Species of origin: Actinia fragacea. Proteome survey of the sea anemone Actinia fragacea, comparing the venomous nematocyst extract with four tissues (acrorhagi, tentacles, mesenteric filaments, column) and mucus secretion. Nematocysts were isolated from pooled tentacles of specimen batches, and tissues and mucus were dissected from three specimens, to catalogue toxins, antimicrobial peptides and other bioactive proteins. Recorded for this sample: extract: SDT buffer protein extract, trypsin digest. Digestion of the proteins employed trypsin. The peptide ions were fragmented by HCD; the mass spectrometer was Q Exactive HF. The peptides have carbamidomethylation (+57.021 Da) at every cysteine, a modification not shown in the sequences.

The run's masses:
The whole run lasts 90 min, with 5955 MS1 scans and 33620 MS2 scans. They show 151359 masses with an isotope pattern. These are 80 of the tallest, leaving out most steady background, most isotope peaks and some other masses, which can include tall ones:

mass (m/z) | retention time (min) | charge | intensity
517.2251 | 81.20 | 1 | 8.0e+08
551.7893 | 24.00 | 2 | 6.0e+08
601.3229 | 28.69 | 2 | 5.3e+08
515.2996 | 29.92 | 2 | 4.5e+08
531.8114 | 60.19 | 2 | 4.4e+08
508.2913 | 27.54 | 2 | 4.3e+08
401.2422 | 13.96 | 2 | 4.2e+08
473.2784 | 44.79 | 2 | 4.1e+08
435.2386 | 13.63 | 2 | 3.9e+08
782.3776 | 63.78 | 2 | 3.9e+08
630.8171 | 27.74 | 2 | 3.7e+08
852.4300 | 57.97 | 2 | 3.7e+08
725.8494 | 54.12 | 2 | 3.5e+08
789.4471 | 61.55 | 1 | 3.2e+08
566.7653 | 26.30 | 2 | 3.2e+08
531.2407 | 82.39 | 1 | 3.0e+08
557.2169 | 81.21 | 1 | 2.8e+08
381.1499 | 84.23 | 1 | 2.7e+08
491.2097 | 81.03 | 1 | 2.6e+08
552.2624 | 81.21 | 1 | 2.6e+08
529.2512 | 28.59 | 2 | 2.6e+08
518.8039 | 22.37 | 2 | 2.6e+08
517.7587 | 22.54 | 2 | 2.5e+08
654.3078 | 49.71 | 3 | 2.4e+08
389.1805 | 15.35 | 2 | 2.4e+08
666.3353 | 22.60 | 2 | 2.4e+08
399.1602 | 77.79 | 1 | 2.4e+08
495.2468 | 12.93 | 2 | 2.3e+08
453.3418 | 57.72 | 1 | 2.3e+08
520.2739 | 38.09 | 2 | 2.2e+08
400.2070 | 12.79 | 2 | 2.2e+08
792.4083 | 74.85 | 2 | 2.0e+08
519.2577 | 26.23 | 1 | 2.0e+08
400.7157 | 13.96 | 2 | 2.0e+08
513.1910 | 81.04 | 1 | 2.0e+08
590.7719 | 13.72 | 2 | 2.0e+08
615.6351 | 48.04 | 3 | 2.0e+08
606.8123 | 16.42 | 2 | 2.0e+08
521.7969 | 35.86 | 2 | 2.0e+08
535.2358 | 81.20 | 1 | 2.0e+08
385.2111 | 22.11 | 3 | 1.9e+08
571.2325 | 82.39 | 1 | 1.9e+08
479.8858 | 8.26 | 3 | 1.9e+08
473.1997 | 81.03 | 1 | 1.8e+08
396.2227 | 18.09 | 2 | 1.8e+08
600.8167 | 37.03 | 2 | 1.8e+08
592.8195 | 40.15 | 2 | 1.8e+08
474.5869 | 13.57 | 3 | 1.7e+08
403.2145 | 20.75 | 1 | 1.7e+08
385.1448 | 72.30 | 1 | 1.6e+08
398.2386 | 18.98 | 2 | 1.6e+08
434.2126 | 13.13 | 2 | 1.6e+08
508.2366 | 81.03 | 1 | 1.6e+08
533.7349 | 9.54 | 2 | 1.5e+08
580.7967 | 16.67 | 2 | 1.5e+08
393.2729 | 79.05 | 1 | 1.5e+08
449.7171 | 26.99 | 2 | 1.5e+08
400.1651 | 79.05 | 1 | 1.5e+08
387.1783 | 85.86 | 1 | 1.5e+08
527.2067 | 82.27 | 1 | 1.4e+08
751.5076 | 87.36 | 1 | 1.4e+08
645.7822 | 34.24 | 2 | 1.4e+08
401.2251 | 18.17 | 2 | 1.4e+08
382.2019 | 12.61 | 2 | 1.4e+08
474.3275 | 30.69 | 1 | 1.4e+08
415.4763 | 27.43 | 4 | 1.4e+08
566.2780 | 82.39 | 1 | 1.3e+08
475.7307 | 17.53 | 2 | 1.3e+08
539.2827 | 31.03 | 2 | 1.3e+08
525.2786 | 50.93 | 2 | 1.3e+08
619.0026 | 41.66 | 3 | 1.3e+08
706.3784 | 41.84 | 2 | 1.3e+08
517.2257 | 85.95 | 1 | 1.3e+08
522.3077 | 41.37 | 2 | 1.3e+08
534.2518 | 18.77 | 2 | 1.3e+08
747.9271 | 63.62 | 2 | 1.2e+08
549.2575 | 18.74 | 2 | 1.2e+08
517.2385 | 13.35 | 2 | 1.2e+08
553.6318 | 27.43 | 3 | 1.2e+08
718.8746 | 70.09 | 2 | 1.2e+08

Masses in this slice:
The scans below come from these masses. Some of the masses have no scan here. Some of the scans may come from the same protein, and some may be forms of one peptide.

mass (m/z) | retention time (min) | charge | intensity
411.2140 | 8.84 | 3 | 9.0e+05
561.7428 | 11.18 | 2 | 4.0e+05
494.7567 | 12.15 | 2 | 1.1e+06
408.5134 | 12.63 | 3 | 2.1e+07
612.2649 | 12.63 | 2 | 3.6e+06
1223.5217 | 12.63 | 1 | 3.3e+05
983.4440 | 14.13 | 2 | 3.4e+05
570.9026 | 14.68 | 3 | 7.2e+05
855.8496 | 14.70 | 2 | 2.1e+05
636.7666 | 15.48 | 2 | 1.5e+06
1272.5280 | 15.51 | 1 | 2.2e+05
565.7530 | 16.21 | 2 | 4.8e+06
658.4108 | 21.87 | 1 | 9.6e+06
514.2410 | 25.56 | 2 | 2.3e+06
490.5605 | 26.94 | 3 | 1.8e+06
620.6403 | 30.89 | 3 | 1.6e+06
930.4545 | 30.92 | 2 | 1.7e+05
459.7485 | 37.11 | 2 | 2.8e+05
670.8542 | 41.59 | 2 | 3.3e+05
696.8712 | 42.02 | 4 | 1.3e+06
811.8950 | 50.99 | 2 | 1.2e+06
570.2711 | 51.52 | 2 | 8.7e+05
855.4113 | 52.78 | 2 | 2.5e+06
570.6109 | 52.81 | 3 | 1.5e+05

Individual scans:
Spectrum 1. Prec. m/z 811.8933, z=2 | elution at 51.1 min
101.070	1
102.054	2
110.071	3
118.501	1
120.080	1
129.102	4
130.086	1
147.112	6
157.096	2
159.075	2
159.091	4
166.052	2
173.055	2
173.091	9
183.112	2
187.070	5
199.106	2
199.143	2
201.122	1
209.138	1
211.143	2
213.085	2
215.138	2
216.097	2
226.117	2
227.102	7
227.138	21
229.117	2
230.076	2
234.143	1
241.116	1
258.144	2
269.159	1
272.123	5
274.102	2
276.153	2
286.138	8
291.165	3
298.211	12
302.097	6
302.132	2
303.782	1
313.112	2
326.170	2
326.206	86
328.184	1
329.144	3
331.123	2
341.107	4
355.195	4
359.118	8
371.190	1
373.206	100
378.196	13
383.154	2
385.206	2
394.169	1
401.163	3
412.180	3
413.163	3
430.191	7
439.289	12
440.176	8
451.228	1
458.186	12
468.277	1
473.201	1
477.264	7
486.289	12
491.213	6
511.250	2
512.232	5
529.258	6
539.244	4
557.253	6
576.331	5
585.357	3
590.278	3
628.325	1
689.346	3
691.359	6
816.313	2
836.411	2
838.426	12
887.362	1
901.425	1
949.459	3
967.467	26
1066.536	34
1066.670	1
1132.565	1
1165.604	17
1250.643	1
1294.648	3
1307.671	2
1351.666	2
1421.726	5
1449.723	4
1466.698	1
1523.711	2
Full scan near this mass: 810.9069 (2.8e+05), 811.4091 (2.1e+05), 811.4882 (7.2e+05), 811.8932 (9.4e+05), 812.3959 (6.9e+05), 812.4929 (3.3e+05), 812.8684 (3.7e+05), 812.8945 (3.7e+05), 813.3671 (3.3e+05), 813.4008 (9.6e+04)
Peak assignments: 147.112 (y1 +K), 234.143 (y2 +S), 291.165 (y3 +G), 378.196 (y4 +S), 477.264 (y5 +V), 576.331 (y6 +V), 691.359 (y7 +D), 838.426 (y8 +F), 967.467 (y9 +E), 1066.536 (y10 +V), 1165.604 (y11 +V), 1294.648 (y12 +E), 1351.666 (y13 +G), 1466.698 (y14 +D), 1523.711 (y15 +G), 157.096 (b2 +VG), 272.123 (b3 +D), 329.144 (b4 +G), 458.186 (b5 +E), 557.253 (b6 +V), 130.086 (y1-NH3), 949.459 (y9-H2O), 440.176 (b5-H2O), 539.244 (b6-H2O), 129.102 (a2), 430.191 (a5), 529.258 (a6), 230.076 (internal-GDG), 286.138 (internal-GEV), 302.097 (internal-DGE), 328.184 (internal-EVV), 359.118 (internal-GDGE), 385.206 (internal-GEVV), 401.163 (internal-DGEV), 491.213 (internal-VEFD), 102.054 (immonium E), 120.080 (immonium F)
Ranking:
1) VGDGEVVEFDVVSGSK, probability 99%

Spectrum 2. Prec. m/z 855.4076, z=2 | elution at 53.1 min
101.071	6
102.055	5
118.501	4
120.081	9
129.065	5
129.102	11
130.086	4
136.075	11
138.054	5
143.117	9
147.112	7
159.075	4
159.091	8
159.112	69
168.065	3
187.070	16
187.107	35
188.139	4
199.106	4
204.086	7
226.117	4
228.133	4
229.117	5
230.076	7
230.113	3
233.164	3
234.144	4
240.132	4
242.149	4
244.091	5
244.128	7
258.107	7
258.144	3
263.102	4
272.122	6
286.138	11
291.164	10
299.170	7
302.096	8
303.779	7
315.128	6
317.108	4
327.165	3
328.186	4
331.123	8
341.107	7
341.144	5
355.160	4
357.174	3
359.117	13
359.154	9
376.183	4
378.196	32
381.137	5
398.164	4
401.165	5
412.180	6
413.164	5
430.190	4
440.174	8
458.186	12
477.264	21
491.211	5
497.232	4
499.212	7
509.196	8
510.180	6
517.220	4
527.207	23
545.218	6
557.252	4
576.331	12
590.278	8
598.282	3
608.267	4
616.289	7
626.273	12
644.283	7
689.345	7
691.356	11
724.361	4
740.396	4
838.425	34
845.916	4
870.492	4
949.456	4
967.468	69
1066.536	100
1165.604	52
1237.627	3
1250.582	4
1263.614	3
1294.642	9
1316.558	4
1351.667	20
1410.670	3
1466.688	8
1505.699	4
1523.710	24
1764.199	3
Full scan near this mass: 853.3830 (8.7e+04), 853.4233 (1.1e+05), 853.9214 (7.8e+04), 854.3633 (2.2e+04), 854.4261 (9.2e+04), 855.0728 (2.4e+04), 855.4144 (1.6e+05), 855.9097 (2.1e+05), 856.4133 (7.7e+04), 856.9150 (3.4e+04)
Compared with scan 1, the neutral mass is about 87.03 Da heavier. The peaks in common include that scan's y8, y9, y10, y11, y12, y13, y14 and y15. Moved by the same mass: that scan's b2 to 244.128 (b3 here), b3 to 359.154 (b4 here), b5 to 545.218 (b6 here), b6 to 644.283 (b7 here).
Peak assignments: 147.112 (y1 +K), 234.144 (y2 +S), 291.164 (y3 +G), 378.196 (y4 +S), 477.264 (y5 +V), 576.331 (y6 +V), 691.356 (y7 +D), 838.425 (y8 +F), 967.468 (y9 +E), 1066.536 (y10 +V), 1165.604 (y11 +V), 1294.642 (y12 +E), 1351.667 (y13 +G), 1466.688 (y14 +D), 1523.710 (y15 +G), 187.107 (b2 +SV), 244.128 (b3 +G), 359.154 (b4 +D), 545.218 (b6 +GE), 644.283 (b7 +V), 129.102 (y1-H2O), 130.086 (y1-NH3), 949.456 (y9-H2O), 1505.699 (y15-H2O), 226.117 (b3-H2O), 341.144 (b4-H2O), 398.164 (b5-H2O), 527.207 (b6-H2O), 626.273 (b7-H2O), 159.112 (a2), 517.220 (a6), 616.289 (a7), 159.075 (internal-GE-CO), 187.070 (internal-GE), 229.117 (internal-EV), 230.076 (internal-GDG), 263.102 (internal-FD), 272.122 (internal-VGD), 286.138 (internal-GEV), 302.096 (internal-DGE), 328.186 (internal-EVV), 359.117 (internal-GDGE), 376.183 (internal-VEF), 401.165 (internal-DGEV), 491.211 (internal-VEFD), 102.055 (immonium E), 120.081 (immonium F)
Ranking:
1) SVGDGEVVEFDVVSGSK, probability 90%

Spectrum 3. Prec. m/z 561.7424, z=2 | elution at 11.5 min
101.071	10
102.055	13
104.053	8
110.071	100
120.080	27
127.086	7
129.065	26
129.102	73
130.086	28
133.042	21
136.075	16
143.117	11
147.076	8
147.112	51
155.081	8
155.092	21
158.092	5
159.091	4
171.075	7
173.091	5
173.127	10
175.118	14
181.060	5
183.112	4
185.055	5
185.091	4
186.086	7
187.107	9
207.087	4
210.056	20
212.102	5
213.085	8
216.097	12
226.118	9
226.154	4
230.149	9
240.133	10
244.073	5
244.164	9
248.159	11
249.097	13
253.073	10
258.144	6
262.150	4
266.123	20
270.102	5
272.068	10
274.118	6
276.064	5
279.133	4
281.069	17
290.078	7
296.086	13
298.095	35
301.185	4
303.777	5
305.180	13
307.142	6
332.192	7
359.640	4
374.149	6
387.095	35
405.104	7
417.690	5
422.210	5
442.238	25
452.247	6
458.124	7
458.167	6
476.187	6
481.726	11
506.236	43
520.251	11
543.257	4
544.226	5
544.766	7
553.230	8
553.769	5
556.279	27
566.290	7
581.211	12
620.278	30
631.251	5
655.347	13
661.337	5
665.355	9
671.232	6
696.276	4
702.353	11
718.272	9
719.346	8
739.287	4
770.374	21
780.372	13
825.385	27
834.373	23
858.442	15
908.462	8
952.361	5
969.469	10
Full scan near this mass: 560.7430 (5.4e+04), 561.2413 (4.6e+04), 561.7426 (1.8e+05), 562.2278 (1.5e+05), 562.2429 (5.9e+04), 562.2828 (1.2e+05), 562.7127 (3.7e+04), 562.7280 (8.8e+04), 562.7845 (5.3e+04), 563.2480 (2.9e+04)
Peak assignments: 147.112 (y1 +K), 248.159 (y2 +T), 305.180 (y3 +G), 452.247 (y4 +F), 566.290 (y5 +N), 665.355 (y6 +V), 825.385 (y7 +C), 481.726 (y8++ +H), 298.095 (b2 +CH), 458.124 (b3 +C), 671.232 (b5 +VN), 129.102 (y1-H2O), 130.086 (y1-NH3), 230.149 (y2-H2O), 133.042 (a1), 270.102 (a2), 553.230 (precursor-NH3++), 374.149 (internal-CVN), 110.071 (immonium H), 120.080 (immonium F)
Ranking:
1) CHCVNFGTK, probability 99%

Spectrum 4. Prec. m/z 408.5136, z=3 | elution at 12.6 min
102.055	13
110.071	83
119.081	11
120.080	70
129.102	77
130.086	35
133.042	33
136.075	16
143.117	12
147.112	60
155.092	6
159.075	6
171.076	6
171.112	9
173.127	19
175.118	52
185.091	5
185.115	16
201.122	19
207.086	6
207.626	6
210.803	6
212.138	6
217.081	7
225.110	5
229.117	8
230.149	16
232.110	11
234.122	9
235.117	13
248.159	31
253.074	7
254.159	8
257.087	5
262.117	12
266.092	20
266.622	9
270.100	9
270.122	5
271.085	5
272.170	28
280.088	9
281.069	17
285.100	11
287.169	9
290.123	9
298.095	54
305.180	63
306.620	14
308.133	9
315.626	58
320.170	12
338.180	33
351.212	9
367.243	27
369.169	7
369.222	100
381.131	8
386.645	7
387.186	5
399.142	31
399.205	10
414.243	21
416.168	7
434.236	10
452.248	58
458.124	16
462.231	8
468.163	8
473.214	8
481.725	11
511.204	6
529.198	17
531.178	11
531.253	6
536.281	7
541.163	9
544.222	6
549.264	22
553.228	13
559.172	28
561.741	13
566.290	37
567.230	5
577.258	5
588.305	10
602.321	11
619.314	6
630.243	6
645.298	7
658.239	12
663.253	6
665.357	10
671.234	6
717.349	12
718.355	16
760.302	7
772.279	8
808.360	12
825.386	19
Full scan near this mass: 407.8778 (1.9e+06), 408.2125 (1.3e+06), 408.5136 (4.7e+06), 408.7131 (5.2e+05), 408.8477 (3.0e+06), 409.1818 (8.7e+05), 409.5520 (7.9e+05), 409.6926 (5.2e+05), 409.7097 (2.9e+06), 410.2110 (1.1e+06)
Against scan 3, this peptide measures about 101.05 Da heavier. Recurring here: scan 3's y1, y2, y3, y4, y5, y6, y7 and y8++. Shifted by that mass: scan 3's b2 to 399.142 (b3 here), b3 to 559.172 (b4 here), b5 to 772.279 (b6 here).
Peak assignments: 147.112 (y1 +K), 248.159 (y2 +T), 305.180 (y3 +G), 452.248 (y4 +F), 566.290 (y5 +N), 665.357 (y6 +V), 825.386 (y7 +C), 481.725 (y8++ +H), 561.741 (y9++ +C), 399.142 (b3 +TCH), 559.172 (b4 +C), 280.088 (b4++), 658.239 (b5 +V), 772.279 (b6 +N), 386.645 (b6++), 129.102 (y1-H2O), 130.086 (y1-NH3), 230.149 (y2-H2O), 287.169 (y3-H2O), 434.236 (y4-H2O), 549.264 (y5-NH3), 808.360 (y7-NH3), 473.214 (y8-NH3++), 553.228 (y9-NH3++), 381.131 (b3-H2O), 541.163 (b4-H2O), 271.085 (b4-H2O++), 531.178 (a4), 630.243 (a5), 458.124 (internal-CHC), 511.204 (internal-HCVN), 110.071 (immonium H), 120.080 (immonium F), 133.042 (immonium C(cam))
Ranking:
1) TCHCVNFGTK, probability 99%

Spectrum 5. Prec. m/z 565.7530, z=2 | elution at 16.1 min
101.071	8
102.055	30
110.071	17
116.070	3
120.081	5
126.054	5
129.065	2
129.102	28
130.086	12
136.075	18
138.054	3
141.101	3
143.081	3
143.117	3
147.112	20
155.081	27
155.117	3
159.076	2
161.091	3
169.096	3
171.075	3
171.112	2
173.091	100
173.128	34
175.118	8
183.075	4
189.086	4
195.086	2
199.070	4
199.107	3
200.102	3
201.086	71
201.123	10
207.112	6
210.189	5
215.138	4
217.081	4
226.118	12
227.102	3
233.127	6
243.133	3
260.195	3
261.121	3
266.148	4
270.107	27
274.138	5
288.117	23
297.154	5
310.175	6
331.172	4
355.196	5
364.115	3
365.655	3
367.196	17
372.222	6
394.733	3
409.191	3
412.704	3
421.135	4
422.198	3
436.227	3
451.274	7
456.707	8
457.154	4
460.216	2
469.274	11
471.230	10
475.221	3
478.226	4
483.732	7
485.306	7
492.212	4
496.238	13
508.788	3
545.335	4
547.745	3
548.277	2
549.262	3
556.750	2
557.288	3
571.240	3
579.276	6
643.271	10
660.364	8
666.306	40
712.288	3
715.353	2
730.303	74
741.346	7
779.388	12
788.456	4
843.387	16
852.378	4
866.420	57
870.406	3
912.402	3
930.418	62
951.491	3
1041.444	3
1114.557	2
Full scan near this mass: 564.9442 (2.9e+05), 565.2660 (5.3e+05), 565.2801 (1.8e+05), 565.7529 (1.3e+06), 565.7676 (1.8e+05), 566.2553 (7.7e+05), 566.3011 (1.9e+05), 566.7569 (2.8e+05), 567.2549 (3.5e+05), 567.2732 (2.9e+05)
Peak assignments: 147.112 (y1 +K), 310.175 (y2 +Y), 367.196 (y3 +G), 496.238 (y4 +E), 643.271 (y5 +M[+15.9949]), 730.303 (y6 +S), 365.655 (y6++), 843.387 (y7 +I), 422.198 (y7++), 930.418 (y8 +S), 201.086 (b2 +AE), 288.117 (b3 +S), 129.102 (y1-H2O), 130.086 (y1-NH3), 478.226 (y4-H2O), 579.276 (y5-CH4SO), 666.306 (y6-CH4SO), 712.288 (y6-H2O), 779.388 (y7-CH4SO), 866.420 (y8-CH4SO), 912.402 (y8-H2O), 456.707 (y8-H2O++), 1041.444 (y9-H2O), 183.075 (b2-H2O), 270.107 (b3-H2O), 173.091 (a2), 556.750 (precursor-H2O++), 173.128 (internal-SI-CO), 189.086 (internal-ES-CO), 199.070 (internal-ES-H2O), 201.123 (internal-SI), 217.081 (internal-ES), 364.115 (internal-SM[+15.9949]E), 421.135 (internal-SM[+15.9949]EG), 102.055 (immonium E), 136.075 (immonium Y)
Ranking:
1) AESISM[+15.9949]EGYK, probability 99%

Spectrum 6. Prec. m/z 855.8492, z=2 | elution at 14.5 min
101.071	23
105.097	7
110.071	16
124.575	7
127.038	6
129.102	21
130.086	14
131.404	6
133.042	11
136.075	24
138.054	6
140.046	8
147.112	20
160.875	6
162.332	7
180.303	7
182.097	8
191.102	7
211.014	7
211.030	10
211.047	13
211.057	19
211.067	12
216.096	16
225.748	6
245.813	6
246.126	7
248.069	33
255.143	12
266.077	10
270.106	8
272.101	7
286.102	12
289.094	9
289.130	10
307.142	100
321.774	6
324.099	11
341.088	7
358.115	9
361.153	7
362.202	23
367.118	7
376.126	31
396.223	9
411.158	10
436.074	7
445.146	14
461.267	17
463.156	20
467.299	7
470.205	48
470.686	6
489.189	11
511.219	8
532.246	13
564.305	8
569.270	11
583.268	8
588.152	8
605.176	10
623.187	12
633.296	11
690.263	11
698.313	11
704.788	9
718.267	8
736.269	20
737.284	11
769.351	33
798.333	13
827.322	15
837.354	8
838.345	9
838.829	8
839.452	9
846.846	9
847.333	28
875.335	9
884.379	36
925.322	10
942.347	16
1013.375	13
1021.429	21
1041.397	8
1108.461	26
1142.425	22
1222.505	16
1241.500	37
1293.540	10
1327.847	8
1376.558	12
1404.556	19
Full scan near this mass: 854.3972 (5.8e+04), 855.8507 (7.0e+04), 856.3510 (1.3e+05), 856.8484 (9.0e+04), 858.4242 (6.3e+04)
Peak assignments: 147.112 (y1 +K), 307.142 (y2 +C), 470.205 (y3 +Y), 569.270 (y4 +V), 698.313 (y5 +E), 884.379 (y7 +EG), 1021.429 (y8 +H), 511.219 (y8++), 1108.461 (y9 +S), 1222.505 (y10 +N), 1293.540 (y11 +A), 798.333 (y14++ +STN), 489.189 (b5), 690.263 (b7 +NS), 827.322 (b8 +H), 1013.375 (b10 +EG), 1142.425 (b11 +E), 1241.500 (b12 +V), 1404.556 (b13 +Y), 129.102 (y1-H2O), 130.086 (y1-NH3), 289.130 (y2-H2O), 286.102 (b3-H2O), 1376.558 (a13), 846.846 (precursor-H2O++), 847.333 (precursor-NH3++), 216.096 (internal-TN), 324.099 (internal-YC), 411.158 (internal-SHEG), 110.071 (immonium H), 133.042 (immonium C(cam)), 136.075 (immonium Y)
Ranking:
1) DSTNANSHEGEVYCK, probability 98%

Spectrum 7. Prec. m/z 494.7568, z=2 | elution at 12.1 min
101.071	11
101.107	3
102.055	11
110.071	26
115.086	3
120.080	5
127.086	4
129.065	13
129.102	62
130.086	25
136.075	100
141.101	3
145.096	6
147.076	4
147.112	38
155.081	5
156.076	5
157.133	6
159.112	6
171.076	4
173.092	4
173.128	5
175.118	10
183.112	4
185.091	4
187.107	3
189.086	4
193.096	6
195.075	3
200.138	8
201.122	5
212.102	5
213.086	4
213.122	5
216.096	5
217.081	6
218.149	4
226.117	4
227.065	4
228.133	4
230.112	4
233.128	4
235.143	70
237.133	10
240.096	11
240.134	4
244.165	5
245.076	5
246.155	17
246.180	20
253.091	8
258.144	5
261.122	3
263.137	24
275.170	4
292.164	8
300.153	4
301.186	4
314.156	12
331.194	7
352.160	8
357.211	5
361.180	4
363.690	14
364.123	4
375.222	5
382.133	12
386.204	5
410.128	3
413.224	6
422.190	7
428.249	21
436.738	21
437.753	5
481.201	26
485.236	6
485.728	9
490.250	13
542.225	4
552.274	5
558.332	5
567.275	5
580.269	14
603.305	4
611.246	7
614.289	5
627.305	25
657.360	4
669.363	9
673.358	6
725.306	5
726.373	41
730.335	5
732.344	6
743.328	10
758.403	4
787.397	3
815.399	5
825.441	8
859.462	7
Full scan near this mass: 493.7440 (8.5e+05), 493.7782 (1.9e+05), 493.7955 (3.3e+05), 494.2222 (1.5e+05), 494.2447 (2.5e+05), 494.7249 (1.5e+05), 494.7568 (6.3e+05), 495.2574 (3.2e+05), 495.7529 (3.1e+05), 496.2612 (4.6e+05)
Peak assignments: 147.112 (y1 +K), 246.180 (y2 +V), 375.222 (y3 +E), 490.250 (y4 +D), 627.305 (y5 +H), 314.156 (y5++), 726.373 (y6 +V), 363.690 (y6++), 825.441 (y7 +V), 413.224 (y7++), 263.137 (b2 +YV), 614.289 (b5 +VHD), 743.328 (b6 +E), 129.102 (y1-H2O), 130.086 (y1-NH3), 357.211 (y3-H2O), 235.143 (a2), 217.081 (internal-DE-CO), 227.065 (internal-DE-H2O), 237.133 (internal-VH), 245.076 (internal-DE), 253.091 (internal-HD), 352.160 (internal-VHD), 364.123 (internal-HDE-H2O), 382.133 (internal-HDE), 481.201 (internal-VHDE), 101.107 (immonium K), 102.055 (immonium E), 110.071 (immonium H), 136.075 (immonium Y)
Ranking:
1) YVVHDEVK, probability 99%

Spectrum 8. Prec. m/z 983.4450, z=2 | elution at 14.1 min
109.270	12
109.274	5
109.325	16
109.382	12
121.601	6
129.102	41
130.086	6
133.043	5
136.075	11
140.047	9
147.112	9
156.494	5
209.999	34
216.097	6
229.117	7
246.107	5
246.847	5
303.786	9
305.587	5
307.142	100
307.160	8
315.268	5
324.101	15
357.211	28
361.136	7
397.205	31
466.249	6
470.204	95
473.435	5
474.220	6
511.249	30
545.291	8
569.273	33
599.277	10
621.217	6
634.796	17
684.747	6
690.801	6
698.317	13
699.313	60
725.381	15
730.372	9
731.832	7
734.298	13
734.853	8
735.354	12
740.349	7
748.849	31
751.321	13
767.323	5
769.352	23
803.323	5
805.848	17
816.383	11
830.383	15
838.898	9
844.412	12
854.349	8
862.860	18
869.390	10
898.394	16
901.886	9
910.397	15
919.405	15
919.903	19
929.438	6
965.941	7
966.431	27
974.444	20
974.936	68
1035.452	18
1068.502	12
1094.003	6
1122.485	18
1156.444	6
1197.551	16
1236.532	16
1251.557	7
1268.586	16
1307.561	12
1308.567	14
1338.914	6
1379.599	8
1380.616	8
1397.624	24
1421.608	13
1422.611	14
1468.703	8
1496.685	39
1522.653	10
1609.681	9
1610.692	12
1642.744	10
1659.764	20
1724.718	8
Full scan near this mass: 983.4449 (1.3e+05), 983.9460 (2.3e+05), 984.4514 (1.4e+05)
Peak assignments: no ion series assigned
Ranking: unidentified

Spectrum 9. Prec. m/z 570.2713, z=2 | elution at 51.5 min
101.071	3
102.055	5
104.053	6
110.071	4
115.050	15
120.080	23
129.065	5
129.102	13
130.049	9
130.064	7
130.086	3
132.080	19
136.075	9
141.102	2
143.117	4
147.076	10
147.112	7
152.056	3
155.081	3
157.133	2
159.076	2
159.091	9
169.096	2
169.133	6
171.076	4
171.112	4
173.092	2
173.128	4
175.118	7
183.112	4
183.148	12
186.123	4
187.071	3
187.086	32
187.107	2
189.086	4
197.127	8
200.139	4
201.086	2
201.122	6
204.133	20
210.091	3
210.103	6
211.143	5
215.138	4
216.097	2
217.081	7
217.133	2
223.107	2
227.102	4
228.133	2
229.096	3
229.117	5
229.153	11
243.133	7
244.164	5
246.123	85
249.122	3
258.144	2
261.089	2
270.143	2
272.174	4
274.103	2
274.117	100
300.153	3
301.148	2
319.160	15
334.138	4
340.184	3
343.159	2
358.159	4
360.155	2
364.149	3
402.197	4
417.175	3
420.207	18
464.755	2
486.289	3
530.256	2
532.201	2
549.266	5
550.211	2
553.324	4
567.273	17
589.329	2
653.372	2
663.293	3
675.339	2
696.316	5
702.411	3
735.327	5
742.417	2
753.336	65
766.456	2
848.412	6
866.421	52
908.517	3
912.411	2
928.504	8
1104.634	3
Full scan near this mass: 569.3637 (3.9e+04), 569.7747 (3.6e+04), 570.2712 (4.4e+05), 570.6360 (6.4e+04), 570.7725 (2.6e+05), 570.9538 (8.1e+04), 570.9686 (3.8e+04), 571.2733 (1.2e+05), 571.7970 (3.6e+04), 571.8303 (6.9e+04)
Peak assignments: 147.112 (y1 +K), 204.133 (y2 +G), 319.160 (y3 +D), 420.207 (y4 +T), 567.273 (y5 +F), 696.316 (y6 +E), 753.336 (y7 +G), 866.421 (y8 +I), 274.117 (b2 +SW), 129.102 (y1-H2O), 130.086 (y1-NH3), 186.123 (y2-H2O), 187.107 (y2-NH3), 301.148 (y3-H2O), 402.197 (y4-H2O), 549.266 (y5-H2O), 735.327 (y7-H2O), 848.412 (y8-H2O), 246.123 (a2), 143.117 (internal-IG-CO), 159.076 (internal-GE-CO), 171.112 (internal-IG), 187.071 (internal-GE), 189.086 (internal-TD-CO), 217.081 (internal-TD), 249.122 (internal-FT), 274.103 (internal-TDG), 300.153 (internal-IGE), 334.138 (internal-GEF), 364.149 (internal-FTD), 102.055 (immonium E), 120.080 (immonium F), 159.091 (immonium W)
Ranking:
1) SWIGEFTDGK, probability 99%

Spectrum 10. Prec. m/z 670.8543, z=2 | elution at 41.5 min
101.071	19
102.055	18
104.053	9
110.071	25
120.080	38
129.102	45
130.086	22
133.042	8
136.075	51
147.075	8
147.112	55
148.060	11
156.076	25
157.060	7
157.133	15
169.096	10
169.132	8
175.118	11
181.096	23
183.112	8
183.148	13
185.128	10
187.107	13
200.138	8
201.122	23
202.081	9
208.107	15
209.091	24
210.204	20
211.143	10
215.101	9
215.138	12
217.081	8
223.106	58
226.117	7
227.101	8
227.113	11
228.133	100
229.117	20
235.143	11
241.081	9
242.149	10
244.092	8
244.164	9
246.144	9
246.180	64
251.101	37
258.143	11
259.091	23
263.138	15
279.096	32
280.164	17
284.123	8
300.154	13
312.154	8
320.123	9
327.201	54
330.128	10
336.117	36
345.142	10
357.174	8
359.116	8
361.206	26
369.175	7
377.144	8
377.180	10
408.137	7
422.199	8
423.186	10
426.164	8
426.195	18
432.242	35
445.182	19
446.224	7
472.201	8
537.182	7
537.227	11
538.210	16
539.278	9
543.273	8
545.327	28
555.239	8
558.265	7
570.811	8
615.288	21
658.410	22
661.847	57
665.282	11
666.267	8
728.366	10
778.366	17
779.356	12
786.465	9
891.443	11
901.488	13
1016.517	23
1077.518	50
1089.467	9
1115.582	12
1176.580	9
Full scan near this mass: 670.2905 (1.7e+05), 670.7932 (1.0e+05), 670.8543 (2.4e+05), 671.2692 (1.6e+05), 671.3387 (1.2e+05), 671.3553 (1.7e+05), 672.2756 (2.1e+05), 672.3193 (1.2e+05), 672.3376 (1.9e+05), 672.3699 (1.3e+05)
Peak assignments: 147.112 (y1 +K), 246.180 (y2 +V), 361.206 (y3 +D), 432.242 (y4 +A), 545.327 (y5 +I), 658.410 (y6 +I), 786.465 (y7 +Q), 901.488 (y8 +D), 1016.517 (y9 +D), 1115.582 (y10 +V), 226.117 (b2 +QP), 555.239 (b5 +VDD), 129.102 (y1-H2O), 130.086 (y1-NH3), 208.107 (b2-H2O), 209.091 (b2-NH3), 422.199 (b4-H2O), 423.186 (b4-NH3), 537.227 (b5-H2O), 538.210 (b5-NH3), 665.282 (b6-H2O), 666.267 (b6-NH3), 778.366 (b7-H2O), 779.356 (b7-NH3), 891.443 (b8-H2O), 1077.518 (b10-H2O), 1176.580 (b11-H2O), 101.071 (a1), 661.847 (precursor-H2O++), 300.154 (internal-IAD), 312.154 (internal-PVD), 330.128 (internal-VDD), 357.174 (internal-DQI), 359.116 (internal-DDQ), 472.201 (internal-DDQI)
Ranking:
1) QPVDDQIIADVK, probability 99%

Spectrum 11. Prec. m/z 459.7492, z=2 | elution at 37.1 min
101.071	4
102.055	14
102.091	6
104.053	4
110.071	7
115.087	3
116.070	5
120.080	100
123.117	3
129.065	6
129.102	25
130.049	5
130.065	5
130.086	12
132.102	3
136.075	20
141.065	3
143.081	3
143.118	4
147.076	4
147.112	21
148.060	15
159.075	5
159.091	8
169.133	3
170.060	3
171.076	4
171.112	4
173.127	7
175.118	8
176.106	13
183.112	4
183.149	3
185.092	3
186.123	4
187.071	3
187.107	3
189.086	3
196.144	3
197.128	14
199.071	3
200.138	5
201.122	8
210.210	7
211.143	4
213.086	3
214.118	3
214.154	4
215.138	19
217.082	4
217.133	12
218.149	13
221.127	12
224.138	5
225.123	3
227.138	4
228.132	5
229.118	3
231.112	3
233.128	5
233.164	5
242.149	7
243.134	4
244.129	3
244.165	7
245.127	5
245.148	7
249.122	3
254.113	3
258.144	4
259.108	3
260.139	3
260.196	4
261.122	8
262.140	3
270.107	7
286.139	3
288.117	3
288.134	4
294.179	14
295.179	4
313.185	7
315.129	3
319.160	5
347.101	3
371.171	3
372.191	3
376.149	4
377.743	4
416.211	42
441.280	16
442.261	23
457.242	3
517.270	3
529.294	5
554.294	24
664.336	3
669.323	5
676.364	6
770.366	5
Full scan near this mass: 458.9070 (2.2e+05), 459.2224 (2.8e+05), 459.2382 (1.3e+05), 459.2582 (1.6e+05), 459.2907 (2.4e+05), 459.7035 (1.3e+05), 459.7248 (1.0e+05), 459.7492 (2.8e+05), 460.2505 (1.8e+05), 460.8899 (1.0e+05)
Peak assignments: 147.112 (y1 +K), 262.140 (y2 +D), 319.160 (y3 +G), 416.211 (y4 +P), 529.294 (y5 +L), 676.364 (y6 +F), 243.134 (b2 +EI), 129.102 (y1-H2O), 130.086 (y1-NH3), 244.129 (y2-H2O), 225.123 (b2-H2O), 372.191 (b3-H2O), 102.055 (a1), 215.138 (a2), 270.107 (internal-PGD), 120.080 (immonium F)
Ranking:
1) EIFLPGDK, probability 95%

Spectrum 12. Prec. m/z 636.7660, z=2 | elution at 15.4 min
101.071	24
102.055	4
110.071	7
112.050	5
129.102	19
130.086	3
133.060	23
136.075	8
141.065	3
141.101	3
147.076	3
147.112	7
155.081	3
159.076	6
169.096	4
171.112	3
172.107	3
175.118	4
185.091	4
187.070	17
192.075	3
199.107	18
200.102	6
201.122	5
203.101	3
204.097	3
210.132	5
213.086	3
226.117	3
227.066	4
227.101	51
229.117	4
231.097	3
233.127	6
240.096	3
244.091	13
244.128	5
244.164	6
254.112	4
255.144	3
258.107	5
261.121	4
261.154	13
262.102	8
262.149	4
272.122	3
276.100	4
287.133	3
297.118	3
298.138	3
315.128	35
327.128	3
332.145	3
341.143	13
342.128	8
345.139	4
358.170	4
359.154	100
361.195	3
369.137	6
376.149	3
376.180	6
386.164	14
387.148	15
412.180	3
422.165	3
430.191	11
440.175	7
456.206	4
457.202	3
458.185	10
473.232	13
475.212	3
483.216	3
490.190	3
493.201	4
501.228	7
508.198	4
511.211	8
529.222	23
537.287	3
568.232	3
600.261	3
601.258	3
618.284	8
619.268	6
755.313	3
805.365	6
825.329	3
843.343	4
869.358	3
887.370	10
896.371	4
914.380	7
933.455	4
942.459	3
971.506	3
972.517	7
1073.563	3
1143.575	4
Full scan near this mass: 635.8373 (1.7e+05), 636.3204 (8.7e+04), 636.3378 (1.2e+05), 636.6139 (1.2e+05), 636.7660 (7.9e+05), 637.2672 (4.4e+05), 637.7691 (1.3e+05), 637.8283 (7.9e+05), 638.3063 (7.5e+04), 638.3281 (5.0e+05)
Peak assignments: 133.060 (y1 +N), 262.102 (y2 +E), 359.154 (y3 +P), 430.191 (y4 +A), 501.228 (y5 +A), 887.370 (y9), 187.070 (b2 +GE), 315.128 (b3 +Q), 386.164 (b4 +A), 483.216 (b5 +P), 843.343 (b9), 914.380 (b10 +A), 244.091 (y2-H2O), 341.143 (y3-H2O), 342.128 (y3-NH3), 412.180 (y4-H2O), 869.358 (y9-H2O), 297.118 (b3-H2O), 369.137 (b4-NH3), 825.329 (b9-H2O), 896.371 (b10-H2O), 159.076 (a2), 287.133 (a3), 358.170 (a4), 254.112 (internal-PSS-H2O), 258.107 (internal-DAA), 272.122 (internal-PSS), 298.138 (internal-APE), 345.139 (internal-SDAA), 387.148 (internal-PSSD), 458.185 (internal-PSSDA), 529.222 (internal-PSSDAA), 101.071 (immonium Q), 102.055 (immonium E)
Ranking:
1) GEQAPSSDAAPEN, probability 99%

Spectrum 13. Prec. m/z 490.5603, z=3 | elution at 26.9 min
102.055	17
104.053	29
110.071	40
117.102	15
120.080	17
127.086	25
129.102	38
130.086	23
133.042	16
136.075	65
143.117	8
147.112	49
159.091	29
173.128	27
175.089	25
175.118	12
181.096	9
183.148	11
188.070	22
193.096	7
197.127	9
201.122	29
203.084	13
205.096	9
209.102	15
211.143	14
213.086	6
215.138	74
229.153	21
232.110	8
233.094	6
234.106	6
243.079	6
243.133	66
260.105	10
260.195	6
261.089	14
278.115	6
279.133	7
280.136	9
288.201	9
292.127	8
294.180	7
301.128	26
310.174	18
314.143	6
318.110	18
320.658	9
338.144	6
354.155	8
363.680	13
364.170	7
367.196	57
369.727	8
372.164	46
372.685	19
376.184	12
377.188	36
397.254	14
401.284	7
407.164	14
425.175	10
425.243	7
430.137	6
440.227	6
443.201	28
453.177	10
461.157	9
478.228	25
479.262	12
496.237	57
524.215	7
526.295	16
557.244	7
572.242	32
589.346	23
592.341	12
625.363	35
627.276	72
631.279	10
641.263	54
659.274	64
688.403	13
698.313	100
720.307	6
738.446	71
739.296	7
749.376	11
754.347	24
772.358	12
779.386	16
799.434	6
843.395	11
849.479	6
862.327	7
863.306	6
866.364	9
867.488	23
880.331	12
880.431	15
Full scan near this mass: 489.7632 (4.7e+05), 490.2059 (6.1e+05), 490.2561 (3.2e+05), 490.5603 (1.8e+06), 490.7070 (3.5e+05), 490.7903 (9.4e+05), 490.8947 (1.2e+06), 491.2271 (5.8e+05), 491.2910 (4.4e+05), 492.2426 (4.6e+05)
Peak assignments: 147.112 (y1 +K), 310.174 (y2 +Y), 367.196 (y3 +G), 496.237 (y4 +E), 627.276 (y5 +M), 314.143 (y5++), 698.313 (y6 +A), 372.164 (b3 +AYH), 443.201 (b4 +A), 572.242 (b5 +E), 659.274 (b6 +S), 772.358 (b7 +I), 843.395 (b8 +A), 129.102 (y1-H2O), 130.086 (y1-NH3), 478.228 (y4-H2O), 354.155 (b3-H2O), 641.263 (b6-H2O), 754.347 (b7-H2O), 631.279 (a6), 173.128 (internal-SI-CO), 175.089 (internal-AM-CO), 201.122 (internal-SI), 203.084 (internal-AM), 209.102 (internal-HA), 233.094 (internal-ME-CO), 243.079 (internal-ME-H2O), 261.089 (internal-ME), 301.128 (internal-YH), 318.110 (internal-MEG), 338.144 (internal-HAE), 425.175 (internal-HAES), 102.055 (immonium E), 104.053 (immonium M), 110.071 (immonium H), 136.075 (immonium Y)
Ranking:
1) AYHAESIAMEGYK, probability 99%

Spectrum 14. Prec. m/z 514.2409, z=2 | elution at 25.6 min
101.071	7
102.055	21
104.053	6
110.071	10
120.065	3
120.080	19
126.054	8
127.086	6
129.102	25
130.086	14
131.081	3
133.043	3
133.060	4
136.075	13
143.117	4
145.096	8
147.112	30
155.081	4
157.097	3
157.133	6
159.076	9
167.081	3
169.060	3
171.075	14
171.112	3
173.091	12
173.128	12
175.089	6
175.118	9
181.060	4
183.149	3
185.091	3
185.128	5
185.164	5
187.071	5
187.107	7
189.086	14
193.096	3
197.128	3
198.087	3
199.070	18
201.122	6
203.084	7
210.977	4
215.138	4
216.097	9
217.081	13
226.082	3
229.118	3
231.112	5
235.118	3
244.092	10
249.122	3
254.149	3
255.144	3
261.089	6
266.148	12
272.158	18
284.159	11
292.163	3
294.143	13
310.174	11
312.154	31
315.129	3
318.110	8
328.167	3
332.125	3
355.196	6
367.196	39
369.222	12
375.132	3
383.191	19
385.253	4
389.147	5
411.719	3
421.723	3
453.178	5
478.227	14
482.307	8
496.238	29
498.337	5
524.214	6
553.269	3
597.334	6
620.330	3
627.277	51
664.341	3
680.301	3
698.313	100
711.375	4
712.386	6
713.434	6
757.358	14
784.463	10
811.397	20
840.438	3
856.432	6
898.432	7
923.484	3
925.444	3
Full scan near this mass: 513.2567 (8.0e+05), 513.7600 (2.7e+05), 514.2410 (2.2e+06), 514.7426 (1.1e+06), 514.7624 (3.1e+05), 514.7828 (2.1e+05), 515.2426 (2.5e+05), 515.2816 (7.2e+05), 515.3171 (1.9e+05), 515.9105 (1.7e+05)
Compared with scan 13, this peptide measures about 442.19 Da lighter. Recurring here: scan 13's y1, y2, y3, y4, y5 and y6. Moved by the same mass: that scan's b6 to 217.081 (b2 here).
Peak assignments: 147.112 (y1 +K), 310.174 (y2 +Y), 367.196 (y3 +G), 496.238 (y4 +E), 627.277 (y5 +M), 698.313 (y6 +A), 811.397 (y7 +I), 898.432 (y8 +S), 217.081 (b2 +ES), 129.102 (y1-H2O), 130.086 (y1-NH3), 292.163 (y2-H2O), 478.227 (y4-H2O), 680.301 (y6-H2O), 199.070 (b2-H2O), 312.154 (b3-H2O), 383.191 (b4-H2O), 102.055 (a1), 189.086 (a2), 157.133 (internal-IA-CO), 159.076 (internal-EG-CO), 169.060 (internal-EG-H2O), 173.128 (internal-SI-CO), 175.089 (internal-AM-CO), 185.128 (internal-IA), 187.071 (internal-EG), 201.122 (internal-SI), 203.084 (internal-AM), 254.149 (internal-SIA-H2O), 261.089 (internal-ME), 272.158 (internal-SIA), 318.110 (internal-MEG), 332.125 (internal-AME), 389.147 (internal-AMEG), 104.053 (immonium M), 136.075 (immonium Y)
Ranking:
1) ESIAMEGYK, probability 99%

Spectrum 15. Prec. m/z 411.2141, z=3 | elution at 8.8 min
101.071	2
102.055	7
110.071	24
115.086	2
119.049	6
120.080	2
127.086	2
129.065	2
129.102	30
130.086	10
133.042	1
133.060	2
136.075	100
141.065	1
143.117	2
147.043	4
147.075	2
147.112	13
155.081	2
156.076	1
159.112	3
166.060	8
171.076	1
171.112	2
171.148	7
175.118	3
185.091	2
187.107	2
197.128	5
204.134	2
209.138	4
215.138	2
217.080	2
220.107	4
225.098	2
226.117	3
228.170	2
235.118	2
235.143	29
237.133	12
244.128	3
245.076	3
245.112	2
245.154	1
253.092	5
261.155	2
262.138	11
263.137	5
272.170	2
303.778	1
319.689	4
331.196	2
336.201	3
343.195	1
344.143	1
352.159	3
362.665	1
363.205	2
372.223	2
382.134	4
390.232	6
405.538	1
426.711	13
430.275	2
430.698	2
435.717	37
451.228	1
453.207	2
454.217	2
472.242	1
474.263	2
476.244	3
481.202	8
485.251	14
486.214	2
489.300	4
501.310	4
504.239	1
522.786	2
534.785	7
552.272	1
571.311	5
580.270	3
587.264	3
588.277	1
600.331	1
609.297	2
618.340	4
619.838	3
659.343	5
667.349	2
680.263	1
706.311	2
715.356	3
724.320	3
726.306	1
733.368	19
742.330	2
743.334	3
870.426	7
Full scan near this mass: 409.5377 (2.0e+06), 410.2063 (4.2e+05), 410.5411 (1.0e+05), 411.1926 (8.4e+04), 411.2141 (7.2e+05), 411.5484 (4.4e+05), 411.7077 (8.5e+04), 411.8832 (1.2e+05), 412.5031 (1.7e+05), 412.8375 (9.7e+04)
Compared with scan 7, this peptide measures about 243.12 Da heavier. Recurring here: that scan's b2, b6 and y1. Moved by the same mass, divided by the ion's charge: scan 7's y2 to 489.300 (y4 here), y3 to 618.340 (y5 here), y4 to 733.368 (y6 here), y5 to 870.426 (y7 here), y5++ to 435.717 (y7++ here).
Peak assignments: 147.112 (y1 +K), 262.138 (y2 +D), 390.232 (y3 +K), 489.300 (y4 +V), 245.154 (y4++), 618.340 (y5 +E), 733.368 (y6 +D), 870.426 (y7 +H), 435.717 (y7++), 485.251 (y8++ +V), 534.785 (y9++ +V), 263.137 (b2 +YV), 743.334 (b6), 129.102 (y1-H2O), 130.086 (y1-NH3), 244.128 (y2-H2O), 245.112 (y2-NH3), 372.223 (y3-H2O), 187.107 (y3-NH3++), 600.331 (y5-H2O), 715.356 (y6-H2O), 426.711 (y7-H2O++), 476.244 (y8-H2O++), 235.143 (a2), 405.538 (precursor-NH3+++), 209.138 (internal-VH-CO), 217.080 (internal-DE-CO), 225.098 (internal-HD-CO), 228.170 (internal-VK), 237.133 (internal-VH), 245.076 (internal-DE), 253.092 (internal-HD), 336.201 (internal-VVH), 343.195 (internal-VKD), 344.143 (internal-DEV), 352.159 (internal-VHD), 382.134 (internal-HDE), 451.228 (internal-VVHD), 481.202 (internal-VHDE), 102.055 (immonium E), 110.071 (immonium H), 136.075 (immonium Y)
Ranking:
1) YVVHDEVKDK, probability 99%

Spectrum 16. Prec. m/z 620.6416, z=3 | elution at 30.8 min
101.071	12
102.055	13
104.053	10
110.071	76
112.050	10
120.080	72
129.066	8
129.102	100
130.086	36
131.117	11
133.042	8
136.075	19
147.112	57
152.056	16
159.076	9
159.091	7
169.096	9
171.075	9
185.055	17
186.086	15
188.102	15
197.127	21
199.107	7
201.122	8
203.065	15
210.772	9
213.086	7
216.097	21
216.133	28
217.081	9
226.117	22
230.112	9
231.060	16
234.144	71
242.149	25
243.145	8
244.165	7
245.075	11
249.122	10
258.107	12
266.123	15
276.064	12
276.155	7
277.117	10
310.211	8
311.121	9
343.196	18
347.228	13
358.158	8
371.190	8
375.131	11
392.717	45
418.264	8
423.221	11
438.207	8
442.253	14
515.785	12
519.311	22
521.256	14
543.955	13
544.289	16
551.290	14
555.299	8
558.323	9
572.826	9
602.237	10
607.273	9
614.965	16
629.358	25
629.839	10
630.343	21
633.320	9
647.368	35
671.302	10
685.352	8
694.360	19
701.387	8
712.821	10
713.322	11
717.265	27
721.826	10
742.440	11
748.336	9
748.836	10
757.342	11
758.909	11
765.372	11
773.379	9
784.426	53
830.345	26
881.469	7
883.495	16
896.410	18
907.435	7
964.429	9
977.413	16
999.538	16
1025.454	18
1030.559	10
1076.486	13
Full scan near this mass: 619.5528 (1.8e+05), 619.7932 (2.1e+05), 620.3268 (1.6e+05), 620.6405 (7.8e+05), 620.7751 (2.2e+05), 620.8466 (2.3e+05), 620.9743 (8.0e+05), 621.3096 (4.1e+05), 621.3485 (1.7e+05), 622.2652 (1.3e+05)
Peak assignments: 147.112 (y1 +K), 234.144 (y2 +S), 347.228 (y3 +I), 418.264 (y4 +A), 519.311 (y5 +T), 647.368 (y6 +Q), 784.426 (y7 +H), 392.717 (y7++), 883.495 (y8 +V), 442.253 (y8++), 1030.559 (y9 +F), 515.785 (y9++), 629.839 (y11++ +DI), 694.360 (y12++ +E), 543.955 (y14+++ +NK), 231.060 (b2 +DD), 602.237 (b5 +NKE), 717.265 (b6 +D), 830.345 (b7 +I), 977.413 (b8 +F), 1076.486 (b9 +V), 607.273 (b10++ +H), 671.302 (b11++ +Q), 721.826 (b12++ +T), 757.342 (b13++ +A), 129.102 (y1-H2O), 130.086 (y1-NH3), 216.133 (y2-H2O), 201.122 (y4-NH3++), 629.358 (y6-H2O), 630.343 (y6-NH3), 685.352 (y12-H2O++), 712.821 (b12-H2O++), 748.336 (b13-H2O++), 748.836 (b13-NH3++), 203.065 (a2), 614.965 (precursor-NH3+++), 217.081 (internal-ED-CO), 230.112 (internal-QT), 243.145 (internal-NK), 245.075 (internal-ED), 266.123 (internal-HQ), 358.158 (internal-EDI), 438.207 (internal-HQTA), 101.071 (immonium Q), 102.055 (immonium E), 110.071 (immonium H), 120.080 (immonium F), 544.289 (y14+++ M+1), 713.322 (b12-H2O++ M+1)
Ranking:
1) DDNKEDIFVHQTAISK, probability 99%

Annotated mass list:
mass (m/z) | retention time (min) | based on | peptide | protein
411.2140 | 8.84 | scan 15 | YVVHDEVKDK | Proteasome subunit alpha type (A0A6P8IEI2)
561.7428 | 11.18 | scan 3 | CHCVNFGTK | Cysteine and glycine-rich protein 1-like (A0A6P8IYN5)
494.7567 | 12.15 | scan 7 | YVVHDEVK | Proteasome subunit alpha type (A0A6P8IEI2)
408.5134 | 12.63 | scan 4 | TCHCVNFGTK | Cysteine and glycine-rich protein 1-like (A0A6P8IYN5)
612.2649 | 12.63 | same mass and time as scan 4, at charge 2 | TCHCVNFGTK | Cysteine and glycine-rich protein 1-like (A0A6P8IYN5)
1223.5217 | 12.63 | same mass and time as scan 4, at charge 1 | TCHCVNFGTK | Cysteine and glycine-rich protein 1-like (A0A6P8IYN5)
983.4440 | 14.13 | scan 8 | unknown | -
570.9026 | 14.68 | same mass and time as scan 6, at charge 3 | DSTNANSHEGEVYCK | Cysteine and glycine-rich protein 1-like (A0A6P8IYN5)
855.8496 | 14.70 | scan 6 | DSTNANSHEGEVYCK | Cysteine and glycine-rich protein 1-like (A0A6P8IYN5)
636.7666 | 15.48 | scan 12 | GEQAPSSDAAPEN | Y-box-binding protein 1-like (A0A6P8IMT1)
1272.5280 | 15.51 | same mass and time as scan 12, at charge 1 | GEQAPSSDAAPEN | Y-box-binding protein 1-like (A0A6P8IMT1)
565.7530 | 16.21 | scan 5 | AESISM[+15.9949]EGYK | Cysteine and glycine-rich protein 1-like (A0A6P8IYN5)
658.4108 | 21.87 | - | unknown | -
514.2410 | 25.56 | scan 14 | ESIAMEGYK | Cysteine and glycine-rich protein 1-like (A0A6P8IYN5)
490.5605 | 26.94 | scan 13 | AYHAESIAMEGYK | Cysteine and glycine-rich protein 1-like (A0A6P8IYN5)
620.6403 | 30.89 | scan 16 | DDNKEDIFVHQTAISK | Y-box-binding protein 1-like (A0A6P8IMT1)
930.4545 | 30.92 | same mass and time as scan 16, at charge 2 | DDNKEDIFVHQTAISK | Y-box-binding protein 1-like (A0A6P8IMT1)
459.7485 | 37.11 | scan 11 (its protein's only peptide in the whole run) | EIFLPGDK | Glutamate-rich WD repeat-containing protein 1 (A0A6P8H9L3) (rests on one peptide)
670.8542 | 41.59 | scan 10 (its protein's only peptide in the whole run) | QPVDDQIIADVK | COMM domain-containing protein 7-like (A0A6P8I3T3) (rests on one peptide)
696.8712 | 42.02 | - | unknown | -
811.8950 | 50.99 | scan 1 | VGDGEVVEFDVVSGSK | Y-box-binding protein 1-like (A0A6P8IMT1)
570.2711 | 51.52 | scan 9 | SWIGEFTDGK | Proteasome subunit alpha type (A0A6P8IEI2)
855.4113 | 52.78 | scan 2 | SVGDGEVVEFDVVSGSK | Y-box-binding protein 1-like (A0A6P8IMT1)
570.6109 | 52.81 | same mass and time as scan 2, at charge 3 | SVGDGEVVEFDVVSGSK | Y-box-binding protein 1-like (A0A6P8IMT1)

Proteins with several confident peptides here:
- Scans 1, 2, 12 and 16: 4 peptides of Y-box-binding protein 1-like (LOC116302651, A0A6P8IMT1, Actinia tenebrosa). These scans cover residues 42-57, 66-82 and 272-284 of its 284 residues.
- Scans 3, 4, 5, 6, 13 and 14: 6 peptides of Cysteine and glycine-rich protein 1-like (LOC116306377, A0A6P8IYN5, Actinia tenebrosa). These scans cover residues 23-35, 66-75, 159-168 and 184-198 of its 223 residues.
- Scans 7, 9 and 15: 3 peptides of Proteasome subunit alpha type (LOC116300544, A0A6P8IEI2, Actinia tenebrosa). These scans cover residues 198-207 and 214-223 of its 254 residues.